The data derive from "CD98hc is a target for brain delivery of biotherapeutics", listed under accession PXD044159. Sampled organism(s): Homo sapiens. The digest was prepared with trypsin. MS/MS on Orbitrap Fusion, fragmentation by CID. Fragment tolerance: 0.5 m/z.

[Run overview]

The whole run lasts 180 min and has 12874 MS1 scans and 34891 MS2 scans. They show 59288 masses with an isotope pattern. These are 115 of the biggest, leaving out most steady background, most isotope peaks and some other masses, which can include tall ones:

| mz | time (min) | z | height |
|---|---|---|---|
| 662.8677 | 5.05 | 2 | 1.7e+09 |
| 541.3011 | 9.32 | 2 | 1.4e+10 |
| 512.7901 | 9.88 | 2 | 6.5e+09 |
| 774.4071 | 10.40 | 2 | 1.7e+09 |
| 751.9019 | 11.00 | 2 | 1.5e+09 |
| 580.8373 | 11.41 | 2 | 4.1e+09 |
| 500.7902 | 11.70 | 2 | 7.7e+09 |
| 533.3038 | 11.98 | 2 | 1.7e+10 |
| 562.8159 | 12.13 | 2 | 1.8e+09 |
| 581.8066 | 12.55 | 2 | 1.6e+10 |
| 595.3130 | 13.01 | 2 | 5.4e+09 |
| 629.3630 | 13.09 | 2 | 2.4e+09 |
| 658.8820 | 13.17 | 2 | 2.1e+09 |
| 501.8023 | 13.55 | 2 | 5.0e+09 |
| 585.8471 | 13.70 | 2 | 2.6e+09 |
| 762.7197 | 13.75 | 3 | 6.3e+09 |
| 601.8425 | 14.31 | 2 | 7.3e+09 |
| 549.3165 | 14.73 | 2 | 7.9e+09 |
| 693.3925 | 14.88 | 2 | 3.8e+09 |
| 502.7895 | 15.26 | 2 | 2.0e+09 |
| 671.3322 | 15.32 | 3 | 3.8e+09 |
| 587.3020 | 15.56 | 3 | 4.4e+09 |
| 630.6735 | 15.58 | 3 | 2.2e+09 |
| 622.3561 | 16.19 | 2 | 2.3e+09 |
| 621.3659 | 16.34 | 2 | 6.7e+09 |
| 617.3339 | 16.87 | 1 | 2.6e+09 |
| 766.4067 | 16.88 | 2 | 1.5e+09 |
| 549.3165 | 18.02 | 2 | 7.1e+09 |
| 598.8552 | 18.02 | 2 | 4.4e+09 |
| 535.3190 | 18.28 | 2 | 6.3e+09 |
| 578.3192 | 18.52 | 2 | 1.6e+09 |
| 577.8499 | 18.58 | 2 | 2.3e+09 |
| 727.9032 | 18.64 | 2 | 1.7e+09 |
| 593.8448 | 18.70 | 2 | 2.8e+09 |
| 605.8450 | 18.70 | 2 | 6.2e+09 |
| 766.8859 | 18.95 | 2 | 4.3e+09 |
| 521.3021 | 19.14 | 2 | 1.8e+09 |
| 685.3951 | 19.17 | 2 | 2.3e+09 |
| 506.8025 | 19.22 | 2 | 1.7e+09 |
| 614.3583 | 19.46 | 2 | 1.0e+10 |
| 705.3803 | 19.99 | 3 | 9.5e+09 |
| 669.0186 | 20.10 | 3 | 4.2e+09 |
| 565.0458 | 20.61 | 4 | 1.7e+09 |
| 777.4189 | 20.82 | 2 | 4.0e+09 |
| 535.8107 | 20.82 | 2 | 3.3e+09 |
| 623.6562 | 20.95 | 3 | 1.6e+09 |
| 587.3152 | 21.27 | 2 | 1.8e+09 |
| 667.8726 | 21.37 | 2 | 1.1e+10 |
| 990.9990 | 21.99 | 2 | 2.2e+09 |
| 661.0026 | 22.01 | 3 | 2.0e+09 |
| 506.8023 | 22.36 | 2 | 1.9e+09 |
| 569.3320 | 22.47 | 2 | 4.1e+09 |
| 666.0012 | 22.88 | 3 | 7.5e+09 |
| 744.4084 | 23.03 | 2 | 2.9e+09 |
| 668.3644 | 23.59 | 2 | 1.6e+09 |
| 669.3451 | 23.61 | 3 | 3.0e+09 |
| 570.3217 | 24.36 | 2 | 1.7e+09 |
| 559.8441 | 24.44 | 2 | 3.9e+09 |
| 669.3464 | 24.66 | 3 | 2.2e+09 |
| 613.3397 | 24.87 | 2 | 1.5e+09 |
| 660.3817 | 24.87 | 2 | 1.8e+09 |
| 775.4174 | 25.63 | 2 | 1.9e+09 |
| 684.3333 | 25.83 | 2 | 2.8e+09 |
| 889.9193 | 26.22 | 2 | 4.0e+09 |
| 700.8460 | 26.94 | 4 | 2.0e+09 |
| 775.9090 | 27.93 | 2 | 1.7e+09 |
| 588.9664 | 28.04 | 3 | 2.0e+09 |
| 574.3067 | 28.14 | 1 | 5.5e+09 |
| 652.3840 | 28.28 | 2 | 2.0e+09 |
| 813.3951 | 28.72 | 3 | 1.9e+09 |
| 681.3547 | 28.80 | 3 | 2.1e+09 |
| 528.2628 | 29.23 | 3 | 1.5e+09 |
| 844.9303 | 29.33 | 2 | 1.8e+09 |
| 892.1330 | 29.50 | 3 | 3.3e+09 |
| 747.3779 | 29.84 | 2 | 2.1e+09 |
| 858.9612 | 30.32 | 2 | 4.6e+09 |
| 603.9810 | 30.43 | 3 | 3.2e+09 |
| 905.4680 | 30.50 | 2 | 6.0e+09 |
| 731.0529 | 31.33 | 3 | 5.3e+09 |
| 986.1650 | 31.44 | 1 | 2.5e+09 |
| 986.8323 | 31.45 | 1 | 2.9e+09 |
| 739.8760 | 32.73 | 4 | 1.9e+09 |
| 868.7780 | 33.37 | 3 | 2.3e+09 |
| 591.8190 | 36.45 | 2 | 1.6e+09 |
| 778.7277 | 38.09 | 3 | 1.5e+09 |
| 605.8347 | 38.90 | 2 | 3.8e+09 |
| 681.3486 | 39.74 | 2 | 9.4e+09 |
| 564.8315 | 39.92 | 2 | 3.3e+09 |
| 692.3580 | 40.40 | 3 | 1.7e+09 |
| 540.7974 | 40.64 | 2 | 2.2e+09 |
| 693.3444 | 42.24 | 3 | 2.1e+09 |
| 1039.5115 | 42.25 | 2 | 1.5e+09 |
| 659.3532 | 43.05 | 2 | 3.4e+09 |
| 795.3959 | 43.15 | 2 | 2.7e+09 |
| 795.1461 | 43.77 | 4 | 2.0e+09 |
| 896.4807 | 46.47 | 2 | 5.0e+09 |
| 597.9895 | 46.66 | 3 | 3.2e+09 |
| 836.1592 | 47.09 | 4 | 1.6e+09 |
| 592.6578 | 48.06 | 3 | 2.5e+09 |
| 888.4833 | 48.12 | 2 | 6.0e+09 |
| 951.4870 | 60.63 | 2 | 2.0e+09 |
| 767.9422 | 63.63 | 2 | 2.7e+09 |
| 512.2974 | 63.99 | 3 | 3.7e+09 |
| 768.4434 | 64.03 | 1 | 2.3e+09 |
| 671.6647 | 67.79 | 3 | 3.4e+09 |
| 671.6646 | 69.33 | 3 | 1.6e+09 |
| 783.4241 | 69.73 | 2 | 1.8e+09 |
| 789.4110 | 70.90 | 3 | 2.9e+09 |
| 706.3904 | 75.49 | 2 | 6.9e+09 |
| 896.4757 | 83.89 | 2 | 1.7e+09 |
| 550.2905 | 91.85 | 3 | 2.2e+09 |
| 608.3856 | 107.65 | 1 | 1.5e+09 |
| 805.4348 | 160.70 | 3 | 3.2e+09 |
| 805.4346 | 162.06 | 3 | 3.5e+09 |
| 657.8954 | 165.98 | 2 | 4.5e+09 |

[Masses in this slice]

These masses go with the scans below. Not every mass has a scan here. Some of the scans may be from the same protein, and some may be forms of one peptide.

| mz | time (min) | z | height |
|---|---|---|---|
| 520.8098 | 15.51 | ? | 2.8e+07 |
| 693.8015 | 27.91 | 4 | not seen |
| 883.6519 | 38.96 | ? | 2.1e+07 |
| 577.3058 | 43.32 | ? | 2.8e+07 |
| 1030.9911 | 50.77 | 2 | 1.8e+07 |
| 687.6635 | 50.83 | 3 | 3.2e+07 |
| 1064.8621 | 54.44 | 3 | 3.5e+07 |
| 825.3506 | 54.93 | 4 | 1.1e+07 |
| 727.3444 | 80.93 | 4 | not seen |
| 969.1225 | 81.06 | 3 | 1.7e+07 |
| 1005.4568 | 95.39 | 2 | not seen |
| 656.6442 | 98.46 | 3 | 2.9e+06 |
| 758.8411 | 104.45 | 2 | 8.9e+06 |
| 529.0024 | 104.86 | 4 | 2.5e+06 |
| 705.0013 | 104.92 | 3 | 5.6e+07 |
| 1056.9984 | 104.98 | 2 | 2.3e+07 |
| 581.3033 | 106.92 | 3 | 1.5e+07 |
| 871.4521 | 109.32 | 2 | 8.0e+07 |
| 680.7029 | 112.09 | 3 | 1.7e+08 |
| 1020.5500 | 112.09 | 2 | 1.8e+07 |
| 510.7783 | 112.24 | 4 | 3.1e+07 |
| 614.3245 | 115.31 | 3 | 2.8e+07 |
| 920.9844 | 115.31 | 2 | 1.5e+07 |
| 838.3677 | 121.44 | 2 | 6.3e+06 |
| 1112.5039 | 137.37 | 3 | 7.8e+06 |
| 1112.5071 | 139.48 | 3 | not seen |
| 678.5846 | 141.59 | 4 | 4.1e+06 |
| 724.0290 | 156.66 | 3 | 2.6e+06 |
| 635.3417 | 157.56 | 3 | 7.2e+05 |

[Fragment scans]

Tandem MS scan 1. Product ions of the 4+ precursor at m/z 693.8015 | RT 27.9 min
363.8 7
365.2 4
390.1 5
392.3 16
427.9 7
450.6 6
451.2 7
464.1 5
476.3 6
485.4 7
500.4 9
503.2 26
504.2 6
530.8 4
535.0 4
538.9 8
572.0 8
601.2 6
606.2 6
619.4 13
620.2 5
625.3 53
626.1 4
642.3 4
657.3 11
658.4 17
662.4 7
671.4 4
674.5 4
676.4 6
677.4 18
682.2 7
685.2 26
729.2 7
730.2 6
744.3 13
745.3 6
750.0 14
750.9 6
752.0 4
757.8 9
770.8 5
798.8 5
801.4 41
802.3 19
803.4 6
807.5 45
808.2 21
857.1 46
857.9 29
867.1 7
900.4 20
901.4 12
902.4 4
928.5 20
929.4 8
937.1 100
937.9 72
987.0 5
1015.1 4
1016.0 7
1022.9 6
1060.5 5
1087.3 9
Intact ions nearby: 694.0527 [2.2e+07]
Fragment ions: [(464.1, "y3 +C[Carbamidomethyl]ER"), (601.2, "y4 +H"), (729.2, "y6 +GA"), (750.0, "y12(2+)"), (500.4, "y12(3+)"), (807.5, "y13(2+) +D"), (857.1, "y14(2+) +V"), (937.1, "y15(2+) +C[Carbamidomethyl]"), (625.3, "y15(3+)"), (1087.3, "y19(2+)"), (390.1, "b1 +[TMT6plex]-C[Carbamidomethyl]"), (503.2, "b2 +L"), (657.3, "b4 +PG"), (744.3, "b5 +S"), (801.4, "b6 +G"), (900.4, "b7 +V"), (1060.5, "b8 +C[Carbamidomethyl]"), (504.2, "b2 iso1"), (745.3, "b5 iso1"), (802.3, "b6 iso1"), (901.4, "b7 iso1")]
Top candidate: [TMT6plex]-C[Carbamidomethyl]LPGSGVC[Carbamidomethyl]VDC[Carbamidomethyl]QHNTEGAHC[Carbamidomethyl]ER, 0.99
Source protein: Laminin subunit alpha-5 (LAMA5, O15230)

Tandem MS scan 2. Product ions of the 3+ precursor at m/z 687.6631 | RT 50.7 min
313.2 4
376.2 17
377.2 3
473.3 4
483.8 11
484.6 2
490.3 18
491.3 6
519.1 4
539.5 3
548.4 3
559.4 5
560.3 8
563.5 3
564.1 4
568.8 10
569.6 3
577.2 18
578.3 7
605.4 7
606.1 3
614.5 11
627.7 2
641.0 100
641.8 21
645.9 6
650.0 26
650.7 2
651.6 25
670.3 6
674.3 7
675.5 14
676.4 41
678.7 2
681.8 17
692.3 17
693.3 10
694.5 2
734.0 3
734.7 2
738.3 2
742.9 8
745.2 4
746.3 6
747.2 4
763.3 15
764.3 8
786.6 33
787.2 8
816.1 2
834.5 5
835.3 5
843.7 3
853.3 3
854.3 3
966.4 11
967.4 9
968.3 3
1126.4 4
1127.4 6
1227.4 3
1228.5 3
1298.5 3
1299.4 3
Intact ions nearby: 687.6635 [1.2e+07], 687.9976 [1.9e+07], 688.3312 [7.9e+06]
Fragment ions: [(376.2, "y1 +K[TMT6plex]"), (490.3, "y2 +N"), (577.2, "y3 +S"), (692.3, "y4 +N[Deamidated]"), (763.3, "y5 +A"), (548.4, "y8(2+) +C[Carbamidomethyl]TA"), (738.3, "b4"), (853.3, "b5 +D"), (966.4, "b6 +I"), (483.8, "b6(2+)"), (1126.4, "b7 +C[Carbamidomethyl]"), (1227.4, "b8 +T"), (614.5, "b8(2+)"), (1298.5, "b9 +A"), (650.0, "b9(2+)"), (742.9, "b11(2+) +AN[Deamidated]"), (786.6, "b12(2+) +S"), (473.3, "y2-NH3"), (674.3, "y4-H2O"), (745.2, "y5-H2O"), (641.0, "b9-H2O(2+)"), (676.4, "b10-H2O(2+)"), (681.8, "p-H2O(3+)"), (377.2, "y1 iso1"), (491.3, "y2 iso1"), (693.3, "y4 iso1"), (764.3, "y5 iso1"), (1228.5, "b8 iso1"), (1299.4, "b9 iso1")]
Top candidate: [TMT6plex]-GQYC[Carbamidomethyl]DIC[Carbamidomethyl]TAAN[Deamidated]SNK[TMT6plex], 0.98
Source protein: Laminin subunit alpha-5 (LAMA5, O15230)

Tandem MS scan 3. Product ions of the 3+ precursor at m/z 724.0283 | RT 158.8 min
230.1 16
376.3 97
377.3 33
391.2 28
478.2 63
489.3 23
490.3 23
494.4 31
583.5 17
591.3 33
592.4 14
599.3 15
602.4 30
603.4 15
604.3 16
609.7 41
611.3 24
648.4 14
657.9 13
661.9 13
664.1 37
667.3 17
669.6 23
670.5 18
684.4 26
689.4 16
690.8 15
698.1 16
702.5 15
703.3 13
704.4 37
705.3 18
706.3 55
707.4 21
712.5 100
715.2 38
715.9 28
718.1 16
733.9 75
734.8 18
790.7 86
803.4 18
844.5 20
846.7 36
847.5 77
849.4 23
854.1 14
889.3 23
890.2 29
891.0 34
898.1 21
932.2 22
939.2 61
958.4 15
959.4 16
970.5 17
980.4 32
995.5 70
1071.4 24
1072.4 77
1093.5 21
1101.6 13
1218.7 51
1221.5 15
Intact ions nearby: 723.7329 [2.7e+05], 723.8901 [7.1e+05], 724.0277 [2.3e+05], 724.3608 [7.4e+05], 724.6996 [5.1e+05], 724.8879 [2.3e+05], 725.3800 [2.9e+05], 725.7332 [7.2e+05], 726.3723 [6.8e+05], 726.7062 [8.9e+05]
Fragment ions: [(391.2, "y3 +TDR"), (478.2, "y4 +S"), (591.3, "y5 +L"), (704.4, "y6 +L"), (803.4, "y7 +V"), (661.9, "y11(2+)"), (995.5, "b6"), (684.4, "b9(2+) +EGW"), (733.9, "b10(2+) +V"), (790.7, "b11(2+) +L"), (846.7, "b12(2+) +L"), (898.1, "y15-H2O(2+)"), (932.2, "b14-H2O(2+)"), (718.1, "p-H2O(3+)"), (592.4, "y5 iso1"), (705.3, "y6 iso1")]
Top candidate: [TMT6plex]-QEFVDM[Oxidation]EGWVLLSTDR, 0.98
Source protein: Laminin subunit alpha-5 (LAMA5, O15230)

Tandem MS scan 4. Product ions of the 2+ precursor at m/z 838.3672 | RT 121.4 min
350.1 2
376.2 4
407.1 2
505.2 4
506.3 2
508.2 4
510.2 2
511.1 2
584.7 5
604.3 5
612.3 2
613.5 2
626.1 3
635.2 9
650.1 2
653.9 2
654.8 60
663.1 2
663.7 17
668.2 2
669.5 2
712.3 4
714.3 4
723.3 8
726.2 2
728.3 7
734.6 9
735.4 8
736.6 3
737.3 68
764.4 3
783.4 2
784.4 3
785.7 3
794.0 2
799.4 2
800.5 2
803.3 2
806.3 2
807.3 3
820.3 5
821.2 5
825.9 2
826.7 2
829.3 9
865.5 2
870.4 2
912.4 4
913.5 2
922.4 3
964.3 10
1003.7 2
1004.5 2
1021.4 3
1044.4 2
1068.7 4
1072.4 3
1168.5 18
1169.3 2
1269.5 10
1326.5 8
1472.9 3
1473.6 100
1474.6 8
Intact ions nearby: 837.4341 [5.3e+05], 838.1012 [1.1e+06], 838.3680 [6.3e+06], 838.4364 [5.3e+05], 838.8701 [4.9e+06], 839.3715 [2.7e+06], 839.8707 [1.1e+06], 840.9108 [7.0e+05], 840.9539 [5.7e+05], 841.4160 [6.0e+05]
Fragment ions: [(350.1, "y3 +FPS"), (407.1, "y4 +G"), (508.2, "y5 +T"), (712.3, "y7 +GF"), (912.4, "y9 +AE"), (1072.4, "y10 +C[Carbamidomethyl]"), (505.2, "b2 +[TMT6plex]-C[Carbamidomethyl]D"), (604.3, "b3 +V"), (764.4, "b4 +C[Carbamidomethyl]"), (964.3, "b6 +AE"), (1021.4, "b7 +G"), (1168.5, "b8 +F"), (1269.5, "b9 +T"), (1326.5, "b10 +G"), (1473.6, "b11 +F"), (807.3, "a5"), (829.3, "p-H2O(2+)"), (913.5, "y9 iso1"), (1169.3, "b8 iso1"), (1474.6, "b11 iso1")]
Top candidate: [TMT6plex]-C[Carbamidomethyl]DVC[Carbamidomethyl]AEGFTGFPS, 0.99
Source protein: Laminin subunit alpha-5 (LAMA5, O15230)

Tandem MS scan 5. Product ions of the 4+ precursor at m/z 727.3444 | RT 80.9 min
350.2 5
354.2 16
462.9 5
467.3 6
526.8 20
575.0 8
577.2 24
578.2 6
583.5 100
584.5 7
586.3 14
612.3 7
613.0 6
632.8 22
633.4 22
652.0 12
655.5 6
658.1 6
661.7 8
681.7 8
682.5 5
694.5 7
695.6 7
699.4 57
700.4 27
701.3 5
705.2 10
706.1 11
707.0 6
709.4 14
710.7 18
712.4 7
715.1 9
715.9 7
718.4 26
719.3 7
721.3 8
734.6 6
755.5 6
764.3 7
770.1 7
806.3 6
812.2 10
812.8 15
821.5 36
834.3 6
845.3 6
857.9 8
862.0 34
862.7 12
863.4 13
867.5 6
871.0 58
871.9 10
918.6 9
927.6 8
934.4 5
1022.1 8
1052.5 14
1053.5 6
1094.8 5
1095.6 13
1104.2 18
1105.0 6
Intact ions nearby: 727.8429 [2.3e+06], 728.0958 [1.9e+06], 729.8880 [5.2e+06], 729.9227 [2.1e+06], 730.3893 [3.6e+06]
Fragment ions: [(577.2, "y5"), (705.2, "y6 +Q"), (806.3, "y7 +T"), (863.4, "y8 +G"), (934.4, "y9 +A"), (764.3, "y14(2+)"), (821.5, "y15(2+) +N"), (871.0, "y16(2+) +V"), (927.6, "y17(2+) +I"), (1104.2, "y21(2+)"), (586.3, "b3 +[TMT6plex]-EQV"), (699.4, "b4 +L"), (867.5, "b6 +PA"), (1052.5, "b8 +GQ"), (583.5, "b9(2+) +I"), (770.1, "b12(2+) +VNC[Carbamidomethyl]"), (1022.1, "b17(2+)"), (845.3, "y8-H2O"), (862.0, "y16-H2O(2+)"), (578.2, "y5 iso1"), (700.4, "b4 iso1"), (1053.5, "b8 iso1")]
Top candidate: [TMT6plex]-EQVLPAGQIVNC[Carbamidomethyl]DC[Carbamidomethyl]SAAGTQGNAC[Carbamidomethyl]R picked at isotope +1, 0.98
Source protein: Laminin subunit alpha-5 (LAMA5, O15230)

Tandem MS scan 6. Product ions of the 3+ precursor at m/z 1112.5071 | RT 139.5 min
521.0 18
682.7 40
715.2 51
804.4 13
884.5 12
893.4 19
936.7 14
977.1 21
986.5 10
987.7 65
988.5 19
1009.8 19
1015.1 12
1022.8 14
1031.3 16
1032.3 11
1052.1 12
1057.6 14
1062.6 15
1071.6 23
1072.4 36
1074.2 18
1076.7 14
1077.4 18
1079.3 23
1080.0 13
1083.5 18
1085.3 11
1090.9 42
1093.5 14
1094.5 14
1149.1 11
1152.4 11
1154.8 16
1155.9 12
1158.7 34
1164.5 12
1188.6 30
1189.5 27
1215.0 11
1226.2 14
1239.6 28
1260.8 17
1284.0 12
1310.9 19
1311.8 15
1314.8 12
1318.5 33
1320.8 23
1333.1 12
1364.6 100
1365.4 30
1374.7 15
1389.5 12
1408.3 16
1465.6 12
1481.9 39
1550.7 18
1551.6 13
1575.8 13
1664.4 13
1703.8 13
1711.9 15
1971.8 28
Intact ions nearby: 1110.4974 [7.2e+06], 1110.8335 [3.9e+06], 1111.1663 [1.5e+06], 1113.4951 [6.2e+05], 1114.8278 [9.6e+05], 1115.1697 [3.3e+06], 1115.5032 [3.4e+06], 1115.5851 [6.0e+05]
Fragment ions: [(804.4, "y7"), (1364.6, "y12"), (682.7, "y12(2+)"), (1550.7, "y14 +SV"), (1009.8, "y18(2+)"), (1310.9, "y23(2+)"), (715.2, "b5"), (1158.7, "b9"), (1318.5, "b10 +C[Carbamidomethyl]"), (893.4, "b14(2+)"), (936.7, "b15(2+) +S"), (1971.8, "b16 +V"), (986.5, "b16(2+)"), (884.5, "b14-H2O(2+)"), (1365.4, "y12 iso1"), (1551.6, "y14 iso1")]
Top candidate: [TMT6plex]-DDPSAPC[Carbamidomethyl]VSC[Carbamidomethyl]PC[Carbamidomethyl]PLSVPSN[Deamidated]NFAEGC[Carbamidomethyl]VLR, 0.45; [TMT6plex]-DDPSAPC[Carbamidomethyl]VSC[Carbamidomethyl]PC[Carbamidomethyl]PLSVPSNN[Deamidated]FAEGC[Carbamidomethyl]VLR, 0.40
The site of the modification is ambiguous.
Source protein: Laminin subunit alpha-5 (LAMA5, O15230)

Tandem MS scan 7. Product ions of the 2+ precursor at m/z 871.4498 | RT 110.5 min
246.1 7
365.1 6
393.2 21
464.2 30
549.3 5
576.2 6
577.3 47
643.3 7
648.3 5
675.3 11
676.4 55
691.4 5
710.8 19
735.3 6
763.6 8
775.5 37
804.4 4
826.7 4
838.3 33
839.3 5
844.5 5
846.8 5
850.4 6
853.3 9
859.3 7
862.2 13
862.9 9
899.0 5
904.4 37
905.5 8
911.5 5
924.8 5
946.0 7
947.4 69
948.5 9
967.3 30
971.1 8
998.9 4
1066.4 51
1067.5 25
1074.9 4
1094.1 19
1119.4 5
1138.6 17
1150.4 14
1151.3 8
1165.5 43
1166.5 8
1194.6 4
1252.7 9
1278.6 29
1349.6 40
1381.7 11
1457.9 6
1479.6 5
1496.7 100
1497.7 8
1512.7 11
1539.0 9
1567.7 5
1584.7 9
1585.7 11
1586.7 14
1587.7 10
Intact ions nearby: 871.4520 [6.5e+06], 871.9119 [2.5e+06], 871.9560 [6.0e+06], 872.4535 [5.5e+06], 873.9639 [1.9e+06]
Fragment ions: [(246.1, "y2 +AR"), (675.3, "y6"), (838.3, "y7 +Y"), (967.3, "y8 +E"), (1066.4, "y9 +V"), (1165.5, "y10 +V"), (1278.6, "y11 +L"), (1349.6, "y12 +A"), (393.2, "b1 +[TMT6plex]-Y"), (464.2, "b2 +A"), (577.3, "b3 +L"), (676.4, "b4 +V"), (775.5, "b5 +V"), (904.4, "b6 +E"), (1138.6, "b8 +YA"), (1252.7, "b9 +N"), (1381.7, "b10 +E"), (1496.7, "b11 +D"), (1567.7, "b12 +A"), (1479.6, "b11-NH3"), (365.1, "a1"), (549.3, "a3"), (648.3, "a4"), (862.2, "p-H2O(2+)"), (839.3, "y7 iso1"), (905.5, "b6 iso1"), (1166.5, "y10 iso1"), (1497.7, "b11 iso1")]
Top candidate: [TMT6plex]-YALVVEYANEDAR, 0.99
Source protein: Laminin subunit alpha-5 (LAMA5, O15230)

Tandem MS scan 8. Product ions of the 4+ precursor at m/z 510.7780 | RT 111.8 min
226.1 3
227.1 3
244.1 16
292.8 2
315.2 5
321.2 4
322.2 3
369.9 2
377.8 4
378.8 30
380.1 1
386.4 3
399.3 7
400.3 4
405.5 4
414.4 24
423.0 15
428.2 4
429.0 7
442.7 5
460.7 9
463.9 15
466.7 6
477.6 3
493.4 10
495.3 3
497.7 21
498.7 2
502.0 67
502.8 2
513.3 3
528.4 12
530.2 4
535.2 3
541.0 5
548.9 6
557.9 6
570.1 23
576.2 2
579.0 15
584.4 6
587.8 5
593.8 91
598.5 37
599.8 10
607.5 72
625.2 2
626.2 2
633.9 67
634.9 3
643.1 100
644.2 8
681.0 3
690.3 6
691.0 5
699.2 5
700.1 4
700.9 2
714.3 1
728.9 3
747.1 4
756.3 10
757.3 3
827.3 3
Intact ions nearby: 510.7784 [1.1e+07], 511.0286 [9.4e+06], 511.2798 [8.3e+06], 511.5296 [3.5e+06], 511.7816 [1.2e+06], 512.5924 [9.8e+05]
Fragment ions: [(463.9, "y7(2+)"), (528.4, "y8(2+) +E"), (579.0, "y9(2+) +T"), (607.5, "y10(2+) +G"), (599.8, "y16(3+)"), (244.1, "b2 +DQ"), (315.2, "b3 +A"), (530.2, "b5 +SQ"), (756.3, "b7 +LL"), (378.8, "b7(2+)"), (827.3, "b8 +A"), (414.4, "b8(2+)"), (493.4, "b10(2+) +GT"), (593.8, "b12(2+) +EA"), (598.5, "y10-H2O(2+)"), (633.9, "y11-H2O(2+)"), (625.2, "b6-H2O"), (643.1, "y11(2+) or b6"), (757.3, "b7 iso1")]
Top candidate: DQASQLLAGTEATLGHAK[TMT6plex], 0.99
Source protein: Laminin subunit alpha-5 (LAMA5, O15230)

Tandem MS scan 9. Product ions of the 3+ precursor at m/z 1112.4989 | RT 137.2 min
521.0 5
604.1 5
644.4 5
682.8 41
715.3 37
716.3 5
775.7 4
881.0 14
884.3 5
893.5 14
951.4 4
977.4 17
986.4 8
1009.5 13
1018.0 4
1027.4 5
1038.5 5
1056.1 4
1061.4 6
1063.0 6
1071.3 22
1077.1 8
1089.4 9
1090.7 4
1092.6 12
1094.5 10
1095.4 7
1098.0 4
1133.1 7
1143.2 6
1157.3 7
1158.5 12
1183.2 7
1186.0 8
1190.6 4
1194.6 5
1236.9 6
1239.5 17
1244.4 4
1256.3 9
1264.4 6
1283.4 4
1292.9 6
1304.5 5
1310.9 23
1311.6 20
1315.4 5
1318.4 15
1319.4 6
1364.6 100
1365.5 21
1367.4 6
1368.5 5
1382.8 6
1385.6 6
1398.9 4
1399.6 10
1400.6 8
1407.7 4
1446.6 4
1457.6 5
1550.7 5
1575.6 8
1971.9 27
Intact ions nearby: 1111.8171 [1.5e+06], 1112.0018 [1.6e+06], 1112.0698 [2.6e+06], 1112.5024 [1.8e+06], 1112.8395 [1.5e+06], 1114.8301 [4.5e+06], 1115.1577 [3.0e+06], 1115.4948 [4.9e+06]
Fragment ions: [(951.4, "y8"), (1364.6, "y12"), (682.8, "y12(2+)"), (1550.7, "y14 +SV"), (775.7, "y14(2+)"), (881.0, "y16(2+) +PL"), (1009.5, "y18(2+) +PC[Carbamidomethyl]"), (1089.4, "y19(2+) +C[Carbamidomethyl]"), (1133.1, "y20(2+) +S"), (1310.9, "y23(2+) +PC[Carbamidomethyl]V"), (644.4, "b4"), (715.3, "b5 +A"), (1071.3, "b8 +PC[Carbamidomethyl]V"), (1158.5, "b9 +S"), (1318.4, "b10 +C[Carbamidomethyl]"), (1575.6, "b12 +PC[Carbamidomethyl]"), (893.5, "b14(2+) +PL"), (1971.9, "b16 +SV"), (986.4, "b16(2+)"), (1446.6, "y13-NH3"), (884.3, "b14-H2O(2+)"), (977.4, "b16-H2O(2+)"), (1319.4, "b10 iso1"), (1365.5, "y12 iso1")]
Top candidate: [TMT6plex]-DDPSAPC[Carbamidomethyl]VSC[Carbamidomethyl]PC[Carbamidomethyl]PLSVPSNN[Deamidated]FAEGC[Carbamidomethyl]VLR, 0.50; [TMT6plex]-DDPSAPC[Carbamidomethyl]VSC[Carbamidomethyl]PC[Carbamidomethyl]PLSVPSN[Deamidated]NFAEGC[Carbamidomethyl]VLR, 0.40
The site of the modification is ambiguous.
Source protein: Laminin subunit alpha-5 (LAMA5, O15230)

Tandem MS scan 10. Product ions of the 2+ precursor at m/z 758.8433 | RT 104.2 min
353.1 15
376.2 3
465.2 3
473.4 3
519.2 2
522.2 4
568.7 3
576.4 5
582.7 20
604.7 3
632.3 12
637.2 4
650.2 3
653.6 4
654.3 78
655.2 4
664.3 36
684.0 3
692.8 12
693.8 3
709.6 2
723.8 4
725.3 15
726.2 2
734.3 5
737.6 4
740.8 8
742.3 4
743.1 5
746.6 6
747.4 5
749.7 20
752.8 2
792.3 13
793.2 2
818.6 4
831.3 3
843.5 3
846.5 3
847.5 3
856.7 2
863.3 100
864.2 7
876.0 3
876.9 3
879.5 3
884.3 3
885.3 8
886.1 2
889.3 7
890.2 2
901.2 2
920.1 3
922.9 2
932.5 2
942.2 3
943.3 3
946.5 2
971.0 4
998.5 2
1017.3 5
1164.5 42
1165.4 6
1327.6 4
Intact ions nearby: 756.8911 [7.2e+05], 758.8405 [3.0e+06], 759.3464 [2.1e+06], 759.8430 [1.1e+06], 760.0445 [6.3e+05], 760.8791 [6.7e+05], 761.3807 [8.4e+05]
Fragment ions: [(353.1, "y3 +YGN"), (654.3, "y6 +PGF"), (725.3, "y7 +A"), (885.3, "y8 +C[Carbamidomethyl]"), (998.5, "y9 +I"), (519.2, "b2 +[TMT6plex]-C[Carbamidomethyl]E"), (632.3, "b3 +I"), (792.3, "b4 +C[Carbamidomethyl]"), (863.3, "b5 +A"), (1164.5, "b8 +PGF"), (1327.6, "b9 +Y"), (637.2, "y6-NH3"), (749.7, "p-H2O(2+)"), (655.2, "y6 iso1"), (726.2, "y7 iso1"), (793.2, "b4 iso1"), (864.2, "b5 iso1"), (1165.4, "b8 iso1")]
Top candidate: [TMT6plex]-C[Carbamidomethyl]EIC[Carbamidomethyl]APGFYGN, 0.99
Source protein: Laminin subunit alpha-5 (LAMA5, O15230)

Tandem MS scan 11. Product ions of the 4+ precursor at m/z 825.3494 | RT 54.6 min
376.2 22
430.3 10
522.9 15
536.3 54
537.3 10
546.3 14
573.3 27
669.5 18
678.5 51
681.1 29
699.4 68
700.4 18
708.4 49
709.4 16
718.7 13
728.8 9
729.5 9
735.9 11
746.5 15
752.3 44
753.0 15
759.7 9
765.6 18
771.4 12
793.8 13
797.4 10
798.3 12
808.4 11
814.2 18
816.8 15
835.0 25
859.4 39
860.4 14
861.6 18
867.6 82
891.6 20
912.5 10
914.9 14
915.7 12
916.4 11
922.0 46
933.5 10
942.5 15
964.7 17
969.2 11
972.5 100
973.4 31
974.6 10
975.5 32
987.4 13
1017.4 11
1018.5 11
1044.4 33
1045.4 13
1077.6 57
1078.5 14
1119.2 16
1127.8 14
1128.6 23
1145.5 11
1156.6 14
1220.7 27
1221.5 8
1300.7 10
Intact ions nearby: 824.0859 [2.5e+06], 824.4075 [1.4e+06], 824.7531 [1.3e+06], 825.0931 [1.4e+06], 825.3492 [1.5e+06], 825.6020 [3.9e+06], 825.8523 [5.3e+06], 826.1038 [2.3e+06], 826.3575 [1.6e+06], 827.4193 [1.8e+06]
Fragment ions: [(376.2, "y1 +K[TMT6plex]"), (536.3, "y2 +C[Carbamidomethyl]"), (699.4, "y3 +Y"), (859.4, "y4 +C[Carbamidomethyl]"), (430.3, "y4(2+)"), (987.4, "y5 +Q"), (1044.4, "y6 +G"), (522.9, "y6(2+)"), (1145.5, "y7 +T"), (573.3, "y7(2+)"), (678.5, "y9(2+) +PL"), (735.9, "y10(2+) +D"), (942.5, "y14(2+)"), (708.4, "b12(2+)"), (835.0, "b15(2+) +PGV"), (914.9, "b16(2+) +C[Carbamidomethyl]"), (972.5, "b17(2+) +D"), (1077.6, "b19(2+) +PL"), (752.3, "b20(3+) +T"), (1156.6, "b21(2+) +G"), (1220.7, "b22(2+) +Q"), (1300.7, "b23(2+) +C[Carbamidomethyl]"), (867.6, "b23(3+)"), (922.0, "b24(3+) +Y"), (537.3, "y2 iso1"), (700.4, "y3 iso1"), (860.4, "y4 iso1"), (1045.4, "y6 iso1")]
Top candidate: C[Carbamidomethyl]RPC[Carbamidomethyl]DC[Carbamidomethyl]HEAGTAPGVC[Carbamidomethyl]DPLTGQC[Carbamidomethyl]YC[Carbamidomethyl]K[TMT6plex], 0.90
Source protein: Laminin subunit alpha-5 (LAMA5, O15230)

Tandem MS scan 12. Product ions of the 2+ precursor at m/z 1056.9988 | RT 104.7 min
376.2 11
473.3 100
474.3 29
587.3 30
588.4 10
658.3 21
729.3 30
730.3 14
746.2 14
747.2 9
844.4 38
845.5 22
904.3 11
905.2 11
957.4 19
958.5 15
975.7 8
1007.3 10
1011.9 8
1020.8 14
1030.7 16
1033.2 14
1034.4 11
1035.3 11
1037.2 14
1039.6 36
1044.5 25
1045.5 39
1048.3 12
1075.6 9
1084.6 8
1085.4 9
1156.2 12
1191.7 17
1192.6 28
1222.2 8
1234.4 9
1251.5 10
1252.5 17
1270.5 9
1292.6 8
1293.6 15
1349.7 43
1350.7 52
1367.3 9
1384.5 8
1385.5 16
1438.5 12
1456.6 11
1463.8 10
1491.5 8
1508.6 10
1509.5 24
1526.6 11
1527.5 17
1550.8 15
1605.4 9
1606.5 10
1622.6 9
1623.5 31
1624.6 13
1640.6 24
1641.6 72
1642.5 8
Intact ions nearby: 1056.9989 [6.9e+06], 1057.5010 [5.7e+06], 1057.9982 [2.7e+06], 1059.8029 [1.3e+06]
Fragment ions: [(376.2, "y1 +K[TMT6plex]"), (473.3, "y2 +P"), (587.3, "y3 +N"), (658.3, "y4 +A"), (729.3, "y5 +A"), (844.4, "y6 +D"), (957.4, "y7 +L"), (1044.5, "y8 +S"), (1191.7, "y9 +F"), (1292.6, "y10 +T"), (1349.7, "y11 +G"), (1384.5, "b12"), (1526.6, "b14 +AA"), (1640.6, "b15 +N"), (746.2, "b6-H2O"), (904.3, "b8-H2O"), (905.2, "b8-NH3"), (1251.5, "b11-H2O"), (1438.5, "b13-NH3"), (1508.6, "b14-H2O"), (1509.5, "b14-NH3"), (1622.6, "b15-H2O"), (1623.5, "b15-NH3"), (474.3, "y2 iso1"), (588.4, "y3 iso1"), (730.3, "y5 iso1"), (845.5, "y6 iso1"), (958.5, "y7 iso1"), (1624.6, "b15-NH3 iso1")]
Top candidate: C[Carbamidomethyl]DQC[Carbamidomethyl]SLGTFSLDAANPK[TMT6plex], 0.99
Source protein: Laminin subunit alpha-5 (LAMA5, O15230)

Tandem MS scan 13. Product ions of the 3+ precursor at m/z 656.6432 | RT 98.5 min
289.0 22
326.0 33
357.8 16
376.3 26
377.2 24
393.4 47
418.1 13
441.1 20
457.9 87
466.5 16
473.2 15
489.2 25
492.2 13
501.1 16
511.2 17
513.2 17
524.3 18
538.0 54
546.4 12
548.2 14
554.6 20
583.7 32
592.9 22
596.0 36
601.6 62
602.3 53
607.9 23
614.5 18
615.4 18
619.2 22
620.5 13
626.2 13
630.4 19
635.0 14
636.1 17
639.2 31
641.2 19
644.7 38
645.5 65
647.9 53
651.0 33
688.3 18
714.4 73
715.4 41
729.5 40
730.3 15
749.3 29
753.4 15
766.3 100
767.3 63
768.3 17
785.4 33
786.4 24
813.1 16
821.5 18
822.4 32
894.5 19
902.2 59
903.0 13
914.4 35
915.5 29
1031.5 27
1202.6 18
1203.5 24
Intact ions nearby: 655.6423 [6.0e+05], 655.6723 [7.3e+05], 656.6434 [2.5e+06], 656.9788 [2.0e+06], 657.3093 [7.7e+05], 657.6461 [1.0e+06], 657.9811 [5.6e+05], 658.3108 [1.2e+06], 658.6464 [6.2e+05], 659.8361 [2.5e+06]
Fragment ions: [(326.0, "y2 +C[Carbamidomethyl]F"), (511.2, "y4 +GQ"), (766.3, "y7 +PGT"), (501.1, "b3 +[TMT6plex]-GTL"), (714.4, "b6 +GGV"), (785.4, "b7 +A"), (914.4, "b8 +E"), (457.9, "b8(2+)"), (538.0, "b9(2+) +C[Carbamidomethyl]"), (1202.6, "b10 +Q"), (601.6, "b10(2+)"), (729.5, "b13(2+) +PGT"), (822.4, "b15(2+) +GQ"), (902.2, "b16(2+) +C[Carbamidomethyl]"), (592.9, "b10-H2O(2+)"), (473.2, "a3"), (715.4, "b6 iso1"), (767.3, "y7 iso1")]
Top candidate: [TMT6plex]-GTLGGVAEC[Carbamidomethyl]QPGTGQC[Carbamidomethyl]F, 0.99
Source protein: Laminin subunit alpha-5 (LAMA5, O15230)

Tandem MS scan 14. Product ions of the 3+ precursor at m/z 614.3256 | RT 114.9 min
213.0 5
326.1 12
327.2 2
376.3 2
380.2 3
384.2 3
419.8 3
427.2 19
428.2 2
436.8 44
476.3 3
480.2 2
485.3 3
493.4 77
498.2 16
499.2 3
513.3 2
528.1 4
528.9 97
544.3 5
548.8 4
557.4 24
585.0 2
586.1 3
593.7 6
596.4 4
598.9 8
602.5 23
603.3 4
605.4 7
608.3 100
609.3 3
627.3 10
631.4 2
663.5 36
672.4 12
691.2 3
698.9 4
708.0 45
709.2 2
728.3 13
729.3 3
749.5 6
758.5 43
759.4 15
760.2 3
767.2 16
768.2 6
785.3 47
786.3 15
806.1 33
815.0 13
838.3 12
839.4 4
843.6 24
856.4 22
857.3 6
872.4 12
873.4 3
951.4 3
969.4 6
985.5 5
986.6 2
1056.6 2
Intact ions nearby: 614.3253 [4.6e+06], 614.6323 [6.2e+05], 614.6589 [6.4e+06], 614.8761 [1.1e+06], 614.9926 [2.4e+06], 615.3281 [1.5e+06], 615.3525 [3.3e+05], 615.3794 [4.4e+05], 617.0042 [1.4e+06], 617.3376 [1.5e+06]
Fragment ions: [(213.0, "y2 +GH"), (326.1, "y3 +L"), (427.2, "y4 +T"), (498.2, "y5 +A"), (627.3, "y6 +E"), (728.3, "y7 +T"), (785.3, "y8 +G"), (856.4, "y9 +A"), (969.4, "y10 +L"), (485.3, "y10(2+)"), (544.3, "b3 +[TMT6plex]-DQA"), (631.4, "b4 +S"), (872.4, "b6 +QL"), (436.8, "b6(2+)"), (985.5, "b7 +L"), (493.4, "b7(2+)"), (1056.6, "b8 +A"), (528.9, "b8(2+)"), (557.4, "b9(2+) +G"), (672.4, "b11(2+) +TE"), (708.0, "b12(2+) +A"), (758.5, "b13(2+) +T"), (815.0, "b14(2+) +L"), (843.6, "b15(2+) +G"), (480.2, "y5-H2O"), (838.3, "y9-H2O"), (598.9, "b10-H2O(2+)"), (663.5, "b11-H2O(2+)"), (698.9, "b12-H2O(2+)"), (806.1, "b14-H2O(2+)"), (428.2, "y4 iso1"), (499.2, "y5 iso1"), (729.3, "y7 iso1"), (786.3, "y8 iso1"), (839.4, "y9-H2O iso1"), (857.3, "y9 iso1"), (873.4, "b6 iso1"), (986.6, "b7 iso1")]
Top candidate: [TMT6plex]-DQASQLLAGTEATLGH, 0.99
Source protein: Laminin subunit alpha-5 (LAMA5, O15230)

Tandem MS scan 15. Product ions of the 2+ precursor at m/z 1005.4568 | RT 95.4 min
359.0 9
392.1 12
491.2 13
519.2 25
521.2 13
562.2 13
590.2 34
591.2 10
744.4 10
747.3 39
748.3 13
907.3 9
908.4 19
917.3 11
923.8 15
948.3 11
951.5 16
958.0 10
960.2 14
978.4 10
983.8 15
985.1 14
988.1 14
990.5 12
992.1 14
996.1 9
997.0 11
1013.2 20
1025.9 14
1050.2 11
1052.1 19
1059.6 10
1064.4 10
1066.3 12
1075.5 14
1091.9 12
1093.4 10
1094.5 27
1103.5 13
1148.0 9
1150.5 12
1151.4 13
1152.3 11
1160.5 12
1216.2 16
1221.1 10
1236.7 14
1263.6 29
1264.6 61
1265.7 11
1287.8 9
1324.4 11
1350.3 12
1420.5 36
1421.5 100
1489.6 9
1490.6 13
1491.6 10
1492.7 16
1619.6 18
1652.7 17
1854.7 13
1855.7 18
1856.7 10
Fragment ions: [(392.1, "y3 +GC[Carbamidomethyl]R"), (521.2, "y4 +Q[Deamidated]"), (747.3, "y6 +PE"), (917.3, "y8 +GL"), (1103.5, "y9 +W"), (1420.5, "y12 +PGY"), (1491.6, "y13 +A"), (359.0, "b1 +[TMT6plex]-E"), (519.2, "b2 +C[Carbamidomethyl]"), (590.2, "b3 +A"), (744.4, "b5 +PG"), (907.3, "b6 +Y"), (1093.4, "b7 +W"), (1150.5, "b8 +G"), (1263.6, "b9 +L"), (1489.6, "b11 +PE"), (1075.5, "b7-H2O"), (491.2, "a2"), (562.2, "a3"), (591.2, "b3 iso1"), (748.3, "y6 iso1")]
Top candidate: [TMT6plex]-EC[Carbamidomethyl]APGYWGLPEQ[Deamidated]GC[Carbamidomethyl]R, 0.98
Source protein: Laminin subunit alpha-5 (LAMA5, O15230)

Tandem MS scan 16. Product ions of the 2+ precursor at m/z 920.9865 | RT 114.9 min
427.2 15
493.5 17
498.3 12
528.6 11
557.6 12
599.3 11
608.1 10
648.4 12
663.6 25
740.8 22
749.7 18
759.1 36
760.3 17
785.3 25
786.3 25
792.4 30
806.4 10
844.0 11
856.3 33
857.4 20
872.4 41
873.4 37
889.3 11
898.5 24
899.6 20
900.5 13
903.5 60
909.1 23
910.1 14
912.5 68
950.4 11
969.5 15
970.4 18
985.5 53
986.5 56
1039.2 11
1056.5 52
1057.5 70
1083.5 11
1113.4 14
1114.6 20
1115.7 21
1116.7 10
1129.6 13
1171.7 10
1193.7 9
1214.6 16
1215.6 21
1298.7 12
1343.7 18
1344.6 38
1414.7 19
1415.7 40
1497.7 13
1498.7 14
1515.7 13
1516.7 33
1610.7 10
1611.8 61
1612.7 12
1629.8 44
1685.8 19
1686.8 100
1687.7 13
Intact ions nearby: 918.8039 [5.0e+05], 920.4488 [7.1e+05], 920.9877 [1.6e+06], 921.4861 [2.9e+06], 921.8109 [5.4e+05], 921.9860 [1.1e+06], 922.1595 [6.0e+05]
The same neutral mass as scan 14, at another charge and at about the same time. Shared peaks include that scan's b6, b7, b8, y4, y5, y8, y9 and y10.
Fragment ions: [(427.2, "y4"), (498.3, "y5 +A"), (785.3, "y8 +GTE"), (856.3, "y9 +A"), (969.5, "y10 +L"), (872.4, "b6"), (985.5, "b7 +L"), (1056.5, "b8 +A"), (1113.4, "b9 +G"), (1214.6, "b10 +T"), (1343.7, "b11 +E"), (1414.7, "b12 +A"), (1515.7, "b13 +T"), (1685.8, "b15 +LG"), (1497.7, "b13-H2O"), (1498.7, "b13-NH3"), (1610.7, "b14-H2O"), (1611.8, "b14-NH3"), (857.4, "y9 iso1"), (1612.7, "b14-NH3 iso1")]
Top candidate: [TMT6plex]-DQASQLLAGTEATLGH, 0.99
Source protein: Laminin subunit alpha-5 (LAMA5, O15230)

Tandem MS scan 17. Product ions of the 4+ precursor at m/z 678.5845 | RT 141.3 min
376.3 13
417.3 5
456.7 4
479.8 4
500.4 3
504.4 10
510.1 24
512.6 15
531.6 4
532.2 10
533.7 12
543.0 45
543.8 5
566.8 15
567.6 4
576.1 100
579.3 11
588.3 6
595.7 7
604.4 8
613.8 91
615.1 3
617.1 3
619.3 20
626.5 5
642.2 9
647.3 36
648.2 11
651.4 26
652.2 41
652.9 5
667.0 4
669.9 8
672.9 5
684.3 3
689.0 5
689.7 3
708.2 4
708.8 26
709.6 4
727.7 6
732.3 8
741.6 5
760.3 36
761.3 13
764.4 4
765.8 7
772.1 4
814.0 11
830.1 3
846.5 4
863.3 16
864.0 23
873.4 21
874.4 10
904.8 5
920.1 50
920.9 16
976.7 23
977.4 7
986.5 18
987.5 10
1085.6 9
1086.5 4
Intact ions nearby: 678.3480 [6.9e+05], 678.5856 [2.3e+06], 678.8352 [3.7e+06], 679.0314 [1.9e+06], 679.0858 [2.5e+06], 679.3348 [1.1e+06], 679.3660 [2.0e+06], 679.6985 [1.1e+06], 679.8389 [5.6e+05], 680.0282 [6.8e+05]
Fragment ions: [(417.3, "y3 +LER"), (532.2, "y4 +D"), (647.3, "y5 +D"), (760.3, "y6 +L"), (873.4, "y7 +L"), (986.5, "y8 +L"), (1085.6, "y9 +V"), (672.9, "y11(2+) +C[Carbamidomethyl]V"), (741.6, "y12(2+) +H"), (619.3, "y15(3+) +VC[Carbamidomethyl]D"), (764.4, "b10(2+)"), (510.1, "b10(3+)"), (814.0, "b11(2+) +V"), (543.0, "b11(3+)"), (863.3, "b12(2+) +V"), (576.1, "b12(3+)"), (920.1, "b13(2+) +L"), (613.8, "b13(3+)"), (976.7, "b14(2+) +L"), (651.4, "b14(3+)"), (648.2, "y5 iso1"), (761.3, "y6 iso1"), (874.4, "y7 iso1"), (987.5, "y8 iso1"), (1086.5, "y9 iso1")]
Top candidate: [TMT6plex]-SIHC[Carbamidomethyl]EVC[Carbamidomethyl]DHC[Carbamidomethyl]VVLLLDDLER, 0.99
Source protein: Laminin subunit alpha-5 (LAMA5, O15230)

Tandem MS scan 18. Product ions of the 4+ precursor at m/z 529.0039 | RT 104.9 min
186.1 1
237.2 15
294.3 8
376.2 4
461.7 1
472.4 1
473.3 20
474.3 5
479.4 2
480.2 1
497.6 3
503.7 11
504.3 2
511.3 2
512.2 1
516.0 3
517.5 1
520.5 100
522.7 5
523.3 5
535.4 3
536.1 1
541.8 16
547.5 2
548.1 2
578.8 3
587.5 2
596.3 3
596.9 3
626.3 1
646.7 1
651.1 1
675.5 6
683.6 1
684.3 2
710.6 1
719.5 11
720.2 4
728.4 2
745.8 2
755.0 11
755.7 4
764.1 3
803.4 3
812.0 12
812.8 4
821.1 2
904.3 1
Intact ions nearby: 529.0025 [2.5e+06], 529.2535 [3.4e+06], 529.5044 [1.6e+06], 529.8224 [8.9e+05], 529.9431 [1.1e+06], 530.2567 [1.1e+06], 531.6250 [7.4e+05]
Fragment ions: [(473.3, "y2 +PK[TMT6plex]"), (237.2, "y2(2+)"), (294.3, "y3(2+) +N"), (479.4, "y7(2+)"), (522.7, "y8(2+) +S"), (596.3, "y9(2+) +F"), (675.5, "y11(2+) +GT"), (764.1, "b6"), (535.4, "b9(2+) +GTF"), (578.8, "b10(2+) +S"), (803.4, "b7-H2O"), (719.5, "b13-H2O(2+)"), (755.0, "b14-H2O(2+)"), (812.0, "b15-H2O(2+)"), (474.3, "y2 iso1")]
Top candidate: C[Carbamidomethyl]DQC[Carbamidomethyl]SLGTFSLDAANPK[TMT6plex], 0.99
Source protein: Laminin subunit alpha-5 (LAMA5, O15230)

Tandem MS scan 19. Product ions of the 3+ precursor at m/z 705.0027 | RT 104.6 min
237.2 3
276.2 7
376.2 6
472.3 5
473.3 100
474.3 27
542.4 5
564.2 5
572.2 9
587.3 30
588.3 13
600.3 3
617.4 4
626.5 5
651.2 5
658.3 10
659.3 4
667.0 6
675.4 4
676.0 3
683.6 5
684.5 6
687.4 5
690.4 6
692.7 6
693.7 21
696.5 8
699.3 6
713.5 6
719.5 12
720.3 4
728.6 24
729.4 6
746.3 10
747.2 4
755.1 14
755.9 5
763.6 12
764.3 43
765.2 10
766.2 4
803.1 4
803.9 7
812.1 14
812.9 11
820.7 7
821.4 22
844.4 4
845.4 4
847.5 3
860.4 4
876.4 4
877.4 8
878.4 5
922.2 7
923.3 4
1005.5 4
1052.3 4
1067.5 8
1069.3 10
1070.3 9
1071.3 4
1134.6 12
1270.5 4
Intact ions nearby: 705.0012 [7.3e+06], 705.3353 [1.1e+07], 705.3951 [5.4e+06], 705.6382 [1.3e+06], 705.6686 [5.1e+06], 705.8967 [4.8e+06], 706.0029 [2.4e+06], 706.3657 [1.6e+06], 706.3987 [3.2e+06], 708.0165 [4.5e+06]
Same neutral mass as scan 18, in a different charge state and at about the same time. Shared peaks include that scan's y2, y2(2+) and y11(2+).
Fragment ions: [(376.2, "y1 +K[TMT6plex]"), (473.3, "y2 +P"), (237.2, "y2(2+)"), (587.3, "y3 +N"), (658.3, "y4 +A"), (844.4, "y6 +DA"), (675.4, "y11(2+)"), (564.2, "b4"), (651.2, "b5 +S"), (922.2, "b8 +LGT"), (1069.3, "b9 +F"), (728.6, "b13(2+)"), (763.6, "b14(2+) +A"), (746.3, "b6-H2O"), (1052.3, "b9-NH3"), (719.5, "b13-H2O(2+)"), (755.1, "b14-H2O(2+)"), (812.1, "b15-H2O(2+)"), (860.4, "b16-H2O(2+)"), (474.3, "y2 iso1"), (588.3, "y3 iso1"), (659.3, "y4 iso1"), (923.3, "b8 iso1"), (1070.3, "b9 iso1")]
Top candidate: C[Carbamidomethyl]DQC[Carbamidomethyl]SLGTFSLDAANPK[TMT6plex], 0.99
Source protein: Laminin subunit alpha-5 (LAMA5, O15230)

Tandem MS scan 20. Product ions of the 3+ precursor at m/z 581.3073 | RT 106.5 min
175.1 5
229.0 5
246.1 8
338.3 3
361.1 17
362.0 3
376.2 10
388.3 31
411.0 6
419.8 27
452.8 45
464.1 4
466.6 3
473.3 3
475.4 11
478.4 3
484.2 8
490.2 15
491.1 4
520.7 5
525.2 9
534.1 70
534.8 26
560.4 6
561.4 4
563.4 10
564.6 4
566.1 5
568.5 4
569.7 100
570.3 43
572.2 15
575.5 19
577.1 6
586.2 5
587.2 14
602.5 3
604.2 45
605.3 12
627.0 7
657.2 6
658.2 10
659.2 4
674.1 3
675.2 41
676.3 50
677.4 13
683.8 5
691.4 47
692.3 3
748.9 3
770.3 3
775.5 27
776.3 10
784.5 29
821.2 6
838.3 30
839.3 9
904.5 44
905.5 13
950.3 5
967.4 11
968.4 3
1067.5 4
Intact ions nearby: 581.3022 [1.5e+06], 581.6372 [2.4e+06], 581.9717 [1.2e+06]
The same neutral mass as scan 7, in a different charge state, but 4 min earlier. Shared peaks include scan 7's b4, b5, b6, y2, y7 and y8.
Fragment ions: [(175.1, "y1 +R"), (246.1, "y2 +A"), (361.1, "y3 +D"), (490.2, "y4 +E"), (604.2, "y5 +N"), (338.3, "y6(2+) +A"), (838.3, "y7 +Y"), (419.8, "y7(2+)"), (967.4, "y8 +E"), (484.2, "y8(2+)"), (676.3, "b4"), (775.5, "b5 +V"), (388.3, "b5(2+)"), (904.5, "b6 +E"), (452.8, "b6(2+)"), (1067.5, "b7 +Y"), (569.7, "b8(2+) +A"), (627.0, "b9(2+) +N"), (691.4, "b10(2+) +E"), (748.9, "b11(2+) +D"), (784.5, "b12(2+) +A"), (229.0, "y2-NH3"), (586.2, "y5-H2O"), (587.2, "y5-NH3"), (657.2, "y6-H2O"), (821.2, "y7-NH3"), (950.3, "y8-NH3"), (475.4, "y8-H2O(2+)"), (534.1, "y9(2+) or b7(2+)"), (675.2, "y6 or y12(2+)"), (575.5, "p-H2O(3+)"), (362.0, "y3 iso1"), (491.1, "y4 iso1"), (605.3, "y5 iso1"), (677.4, "b4 iso1"), (776.3, "b5 iso1"), (839.3, "y7 iso1"), (905.5, "b6 iso1"), (968.4, "y8 iso1")]
Top candidate: [TMT6plex]-YALVVEYANEDAR, 0.90
Source protein: Laminin subunit alpha-5 (LAMA5, O15230)

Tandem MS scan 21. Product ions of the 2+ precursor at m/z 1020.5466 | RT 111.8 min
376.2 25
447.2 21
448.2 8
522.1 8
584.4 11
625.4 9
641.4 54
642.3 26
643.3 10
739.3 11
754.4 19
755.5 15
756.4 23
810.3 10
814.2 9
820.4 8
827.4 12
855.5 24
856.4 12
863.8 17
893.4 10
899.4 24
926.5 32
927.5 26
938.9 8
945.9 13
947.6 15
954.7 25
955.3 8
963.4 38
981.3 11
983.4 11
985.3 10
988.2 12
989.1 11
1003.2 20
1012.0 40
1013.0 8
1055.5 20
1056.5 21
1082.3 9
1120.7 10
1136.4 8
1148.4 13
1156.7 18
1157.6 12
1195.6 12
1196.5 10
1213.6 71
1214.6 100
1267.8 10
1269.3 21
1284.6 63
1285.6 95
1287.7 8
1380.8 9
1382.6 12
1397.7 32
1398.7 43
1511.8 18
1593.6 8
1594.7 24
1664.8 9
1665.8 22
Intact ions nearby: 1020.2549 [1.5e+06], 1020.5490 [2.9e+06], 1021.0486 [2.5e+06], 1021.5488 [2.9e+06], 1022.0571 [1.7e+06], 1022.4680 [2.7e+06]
Fragment ions: [(376.2, "y1 +K[TMT6plex]"), (447.2, "y2 +A"), (584.4, "y3 +H"), (641.4, "y4 +G"), (754.4, "y5 +L"), (855.5, "y6 +T"), (926.5, "y7 +A"), (1055.5, "y8 +E"), (1156.7, "y9 +T"), (1213.6, "y10 +G"), (1284.6, "y11 +A"), (1397.7, "y12 +L"), (963.4, "y17(2+)"), (643.3, "b6"), (756.4, "b7 +L"), (827.4, "b8 +A"), (985.3, "b10 +GT"), (1593.6, "b16"), (1664.8, "b17 +A"), (1195.6, "y10-H2O"), (1380.8, "y12-NH3"), (739.3, "b7-NH3"), (810.3, "b8-NH3"), (1382.6, "b14-NH3"), (1012.0, "p-H2O(2+)"), (448.2, "y2 iso1"), (642.3, "y4 iso1"), (856.4, "y6 iso1"), (1157.6, "y9 iso1"), (1196.5, "y10-H2O iso1")]
Top candidate: DQASQLLAGTEATLGHAK[TMT6plex], 0.99
Source protein: Laminin subunit alpha-5 (LAMA5, O15230)

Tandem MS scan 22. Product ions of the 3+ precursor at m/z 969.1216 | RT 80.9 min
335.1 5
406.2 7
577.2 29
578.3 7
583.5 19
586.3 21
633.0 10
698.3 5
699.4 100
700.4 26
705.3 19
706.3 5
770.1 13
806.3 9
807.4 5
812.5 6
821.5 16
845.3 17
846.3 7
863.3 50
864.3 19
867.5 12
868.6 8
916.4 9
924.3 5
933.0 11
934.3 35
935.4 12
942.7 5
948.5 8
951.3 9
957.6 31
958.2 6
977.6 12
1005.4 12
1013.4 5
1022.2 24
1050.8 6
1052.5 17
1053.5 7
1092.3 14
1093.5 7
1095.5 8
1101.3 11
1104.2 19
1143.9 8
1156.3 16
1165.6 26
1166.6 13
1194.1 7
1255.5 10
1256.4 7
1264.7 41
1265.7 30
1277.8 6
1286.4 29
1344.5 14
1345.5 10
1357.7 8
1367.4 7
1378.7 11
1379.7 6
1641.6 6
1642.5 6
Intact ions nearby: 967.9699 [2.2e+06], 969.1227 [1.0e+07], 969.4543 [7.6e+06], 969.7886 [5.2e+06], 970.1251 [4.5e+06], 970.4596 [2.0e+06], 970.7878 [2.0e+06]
Fragment ions: [(335.1, "y2 +C[Carbamidomethyl]R"), (406.2, "y3 +A"), (577.2, "y5 +GN"), (705.3, "y6 +Q"), (806.3, "y7 +T"), (863.3, "y8 +G"), (934.3, "y9 +A"), (1005.4, "y10 +A"), (1092.3, "y11 +S"), (1367.4, "y13 +DC[Carbamidomethyl]"), (1641.6, "y15 +NC[Carbamidomethyl]"), (821.5, "y15(2+)"), (1104.2, "y21(2+)"), (586.3, "b3 +[TMT6plex]-EQV"), (699.4, "b4 +L"), (867.5, "b6 +PA"), (1052.5, "b8 +GQ"), (1165.6, "b9 +I"), (583.5, "b9(2+)"), (1264.7, "b10 +V"), (633.0, "b10(2+)"), (1378.7, "b11 +N"), (770.1, "b12(2+) +C[Carbamidomethyl]"), (951.3, "b15(2+) +DC[Carbamidomethyl]S"), (1022.2, "b17(2+) +AA"), (1101.3, "b19(2+) +GT"), (1286.4, "b23(2+)"), (845.3, "y8-H2O"), (916.4, "y9-H2O"), (812.5, "y15-H2O(2+)"), (977.6, "b16-H2O(2+)"), (578.3, "y5 iso1"), (700.4, "b4 iso1"), (706.3, "y6 iso1"), (807.4, "y7 iso1"), (864.3, "y8 iso1"), (868.6, "b6 iso1"), (935.4, "y9 iso1"), (1053.5, "b8 iso1"), (1093.5, "y11 iso1"), (1166.6, "b9 iso1"), (1265.7, "b10 iso1"), (1379.7, "b11 iso1"), (1642.5, "y15 iso1")]
Top candidate: [TMT6plex]-EQVLPAGQIVNC[Carbamidomethyl]DC[Carbamidomethyl]SAAGTQGNAC[Carbamidomethyl]R, 0.99
Source protein: Laminin subunit alpha-5 (LAMA5, O15230)

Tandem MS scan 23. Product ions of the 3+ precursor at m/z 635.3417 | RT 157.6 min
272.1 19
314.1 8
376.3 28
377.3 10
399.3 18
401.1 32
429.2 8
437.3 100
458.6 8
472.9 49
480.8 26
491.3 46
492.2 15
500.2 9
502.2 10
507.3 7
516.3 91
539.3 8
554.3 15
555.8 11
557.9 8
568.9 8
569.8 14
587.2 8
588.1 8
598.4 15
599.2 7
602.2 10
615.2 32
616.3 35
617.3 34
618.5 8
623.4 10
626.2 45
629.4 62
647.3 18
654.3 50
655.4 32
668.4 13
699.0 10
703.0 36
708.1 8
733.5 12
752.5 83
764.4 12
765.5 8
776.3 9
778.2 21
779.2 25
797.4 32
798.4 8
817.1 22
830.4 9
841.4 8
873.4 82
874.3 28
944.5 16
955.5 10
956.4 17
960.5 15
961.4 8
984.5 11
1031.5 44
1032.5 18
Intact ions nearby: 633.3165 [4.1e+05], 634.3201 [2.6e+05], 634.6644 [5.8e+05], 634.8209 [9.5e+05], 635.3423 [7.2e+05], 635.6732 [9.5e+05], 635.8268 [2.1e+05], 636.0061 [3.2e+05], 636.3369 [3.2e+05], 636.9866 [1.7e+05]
Fragment ions: [(272.1, "y2 +PR"), (401.1, "y3 +E"), (500.2, "y4 +V"), (647.3, "y5 +F"), (776.3, "y6 +E"), (873.4, "y7 +P"), (437.3, "y7(2+)"), (960.5, "y8 +S"), (480.8, "y8(2+)"), (554.3, "y9(2+) +F"), (539.3, "b3 +[TMT6plex]-VPI"), (668.4, "b4 +E"), (797.4, "b5 +E"), (944.5, "b6 +F"), (1031.5, "b7 +S"), (516.3, "b7(2+)"), (703.0, "b10(2+) +PEF"), (752.5, "b11(2+) +V"), (817.1, "b12(2+) +E"), (507.3, "b7-H2O(2+)"), (555.8, "b8-H2O(2+)"), (798.4, "b5 iso1"), (874.3, "y7 iso1"), (961.4, "y8 iso1"), (1032.5, "b7 iso1")]
Top candidate: [TMT6plex]-VPIEEFSPEFVEPR, 0.99
Source protein: Laminin subunit alpha-5 (LAMA5, O15230)

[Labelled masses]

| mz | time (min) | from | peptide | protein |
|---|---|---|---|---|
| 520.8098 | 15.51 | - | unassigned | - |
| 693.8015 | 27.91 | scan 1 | [TMT6plex]-C[Carbamidomethyl]LPGSGVC[Carbamidomethyl]VDC[Carbamidomethyl]QHNTEGAHC[Carbamidomethyl]ER | LAMA5 |
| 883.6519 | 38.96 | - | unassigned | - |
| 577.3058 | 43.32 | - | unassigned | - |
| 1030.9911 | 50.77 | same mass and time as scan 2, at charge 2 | [TMT6plex]-GQYC[Carbamidomethyl]DIC[Carbamidomethyl]TAAN[Deamidated]SNK[TMT6plex] | LAMA5 |
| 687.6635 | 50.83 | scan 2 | [TMT6plex]-GQYC[Carbamidomethyl]DIC[Carbamidomethyl]TAAN[Deamidated]SNK[TMT6plex] | LAMA5 |
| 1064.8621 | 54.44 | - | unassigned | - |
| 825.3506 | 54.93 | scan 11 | C[Carbamidomethyl]RPC[Carbamidomethyl]DC[Carbamidomethyl]HEAGTAPGVC[Carbamidomethyl]DPLTGQC[Carbamidomethyl]YC[Carbamidomethyl]K[TMT6plex] | LAMA5 |
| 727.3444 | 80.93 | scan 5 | [TMT6plex]-EQVLPAGQIVNC[Carbamidomethyl]DC[Carbamidomethyl]SAAGTQGNAC[Carbamidomethyl]R picked at isotope +1 | LAMA5 |
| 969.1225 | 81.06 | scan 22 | [TMT6plex]-EQVLPAGQIVNC[Carbamidomethyl]DC[Carbamidomethyl]SAAGTQGNAC[Carbamidomethyl]R | LAMA5 |
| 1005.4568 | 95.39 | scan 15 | [TMT6plex]-EC[Carbamidomethyl]APGYWGLPEQ[Deamidated]GC[Carbamidomethyl]R | LAMA5 |
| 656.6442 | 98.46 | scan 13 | [TMT6plex]-GTLGGVAEC[Carbamidomethyl]QPGTGQC[Carbamidomethyl]F | LAMA5 |
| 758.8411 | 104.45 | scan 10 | [TMT6plex]-C[Carbamidomethyl]EIC[Carbamidomethyl]APGFYGN | LAMA5 |
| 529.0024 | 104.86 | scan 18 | C[Carbamidomethyl]DQC[Carbamidomethyl]SLGTFSLDAANPK[TMT6plex] | LAMA5 |
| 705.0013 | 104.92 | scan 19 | C[Carbamidomethyl]DQC[Carbamidomethyl]SLGTFSLDAANPK[TMT6plex] | LAMA5 |
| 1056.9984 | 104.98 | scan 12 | C[Carbamidomethyl]DQC[Carbamidomethyl]SLGTFSLDAANPK[TMT6plex] | LAMA5 |
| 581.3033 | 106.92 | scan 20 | [TMT6plex]-YALVVEYANEDAR | LAMA5 |
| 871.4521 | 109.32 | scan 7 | [TMT6plex]-YALVVEYANEDAR | LAMA5 |
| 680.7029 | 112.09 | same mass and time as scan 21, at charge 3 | DQASQLLAGTEATLGHAK[TMT6plex] | LAMA5 |
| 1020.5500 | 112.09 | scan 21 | DQASQLLAGTEATLGHAK[TMT6plex] | LAMA5 |
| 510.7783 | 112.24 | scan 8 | DQASQLLAGTEATLGHAK[TMT6plex] | LAMA5 |
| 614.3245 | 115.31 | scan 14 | [TMT6plex]-DQASQLLAGTEATLGH | LAMA5 |
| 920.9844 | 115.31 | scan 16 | [TMT6plex]-DQASQLLAGTEATLGH | LAMA5 |
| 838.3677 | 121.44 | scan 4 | [TMT6plex]-C[Carbamidomethyl]DVC[Carbamidomethyl]AEGFTGFPS | LAMA5 |
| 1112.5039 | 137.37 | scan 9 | [TMT6plex]-DDPSAPC[Carbamidomethyl]VSC[Carbamidomethyl]PC[Carbamidomethyl]PLSVPSNN[Deamidated]FAEGC[Carbamidomethyl]VLR (site uncertain) | LAMA5 |
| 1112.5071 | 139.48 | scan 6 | [TMT6plex]-DDPSAPC[Carbamidomethyl]VSC[Carbamidomethyl]PC[Carbamidomethyl]PLSVPSN[Deamidated]NFAEGC[Carbamidomethyl]VLR (site uncertain) | LAMA5 |
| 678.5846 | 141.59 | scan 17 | [TMT6plex]-SIHC[Carbamidomethyl]EVC[Carbamidomethyl]DHC[Carbamidomethyl]VVLLLDDLER | LAMA5 |
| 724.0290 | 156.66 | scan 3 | [TMT6plex]-QEFVDM[Oxidation]EGWVLLSTDR | LAMA5 |
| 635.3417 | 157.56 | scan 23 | [TMT6plex]-VPIEEFSPEFVEPR | LAMA5 |

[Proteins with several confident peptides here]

- Scans 1, 2, 3, 4, 5, 6, 7, 8, 9, 10, 11, 12, 13, 14, 15, 16, 17, 18, 19, 20, 21, 22 and 23: 16 peptides of Laminin subunit alpha-5 (LAMA5, O15230). These scans cover residues 100-113, 458-470, 483-507, 782-798, 1109-1121, 1190-1203, 1574-1599, 1607-1623, 1645-1660, 1873-1894, 1904-1931, 2003-2013, 2101-2115, 2161-2180 and 2259-2276 of its 3695 residues.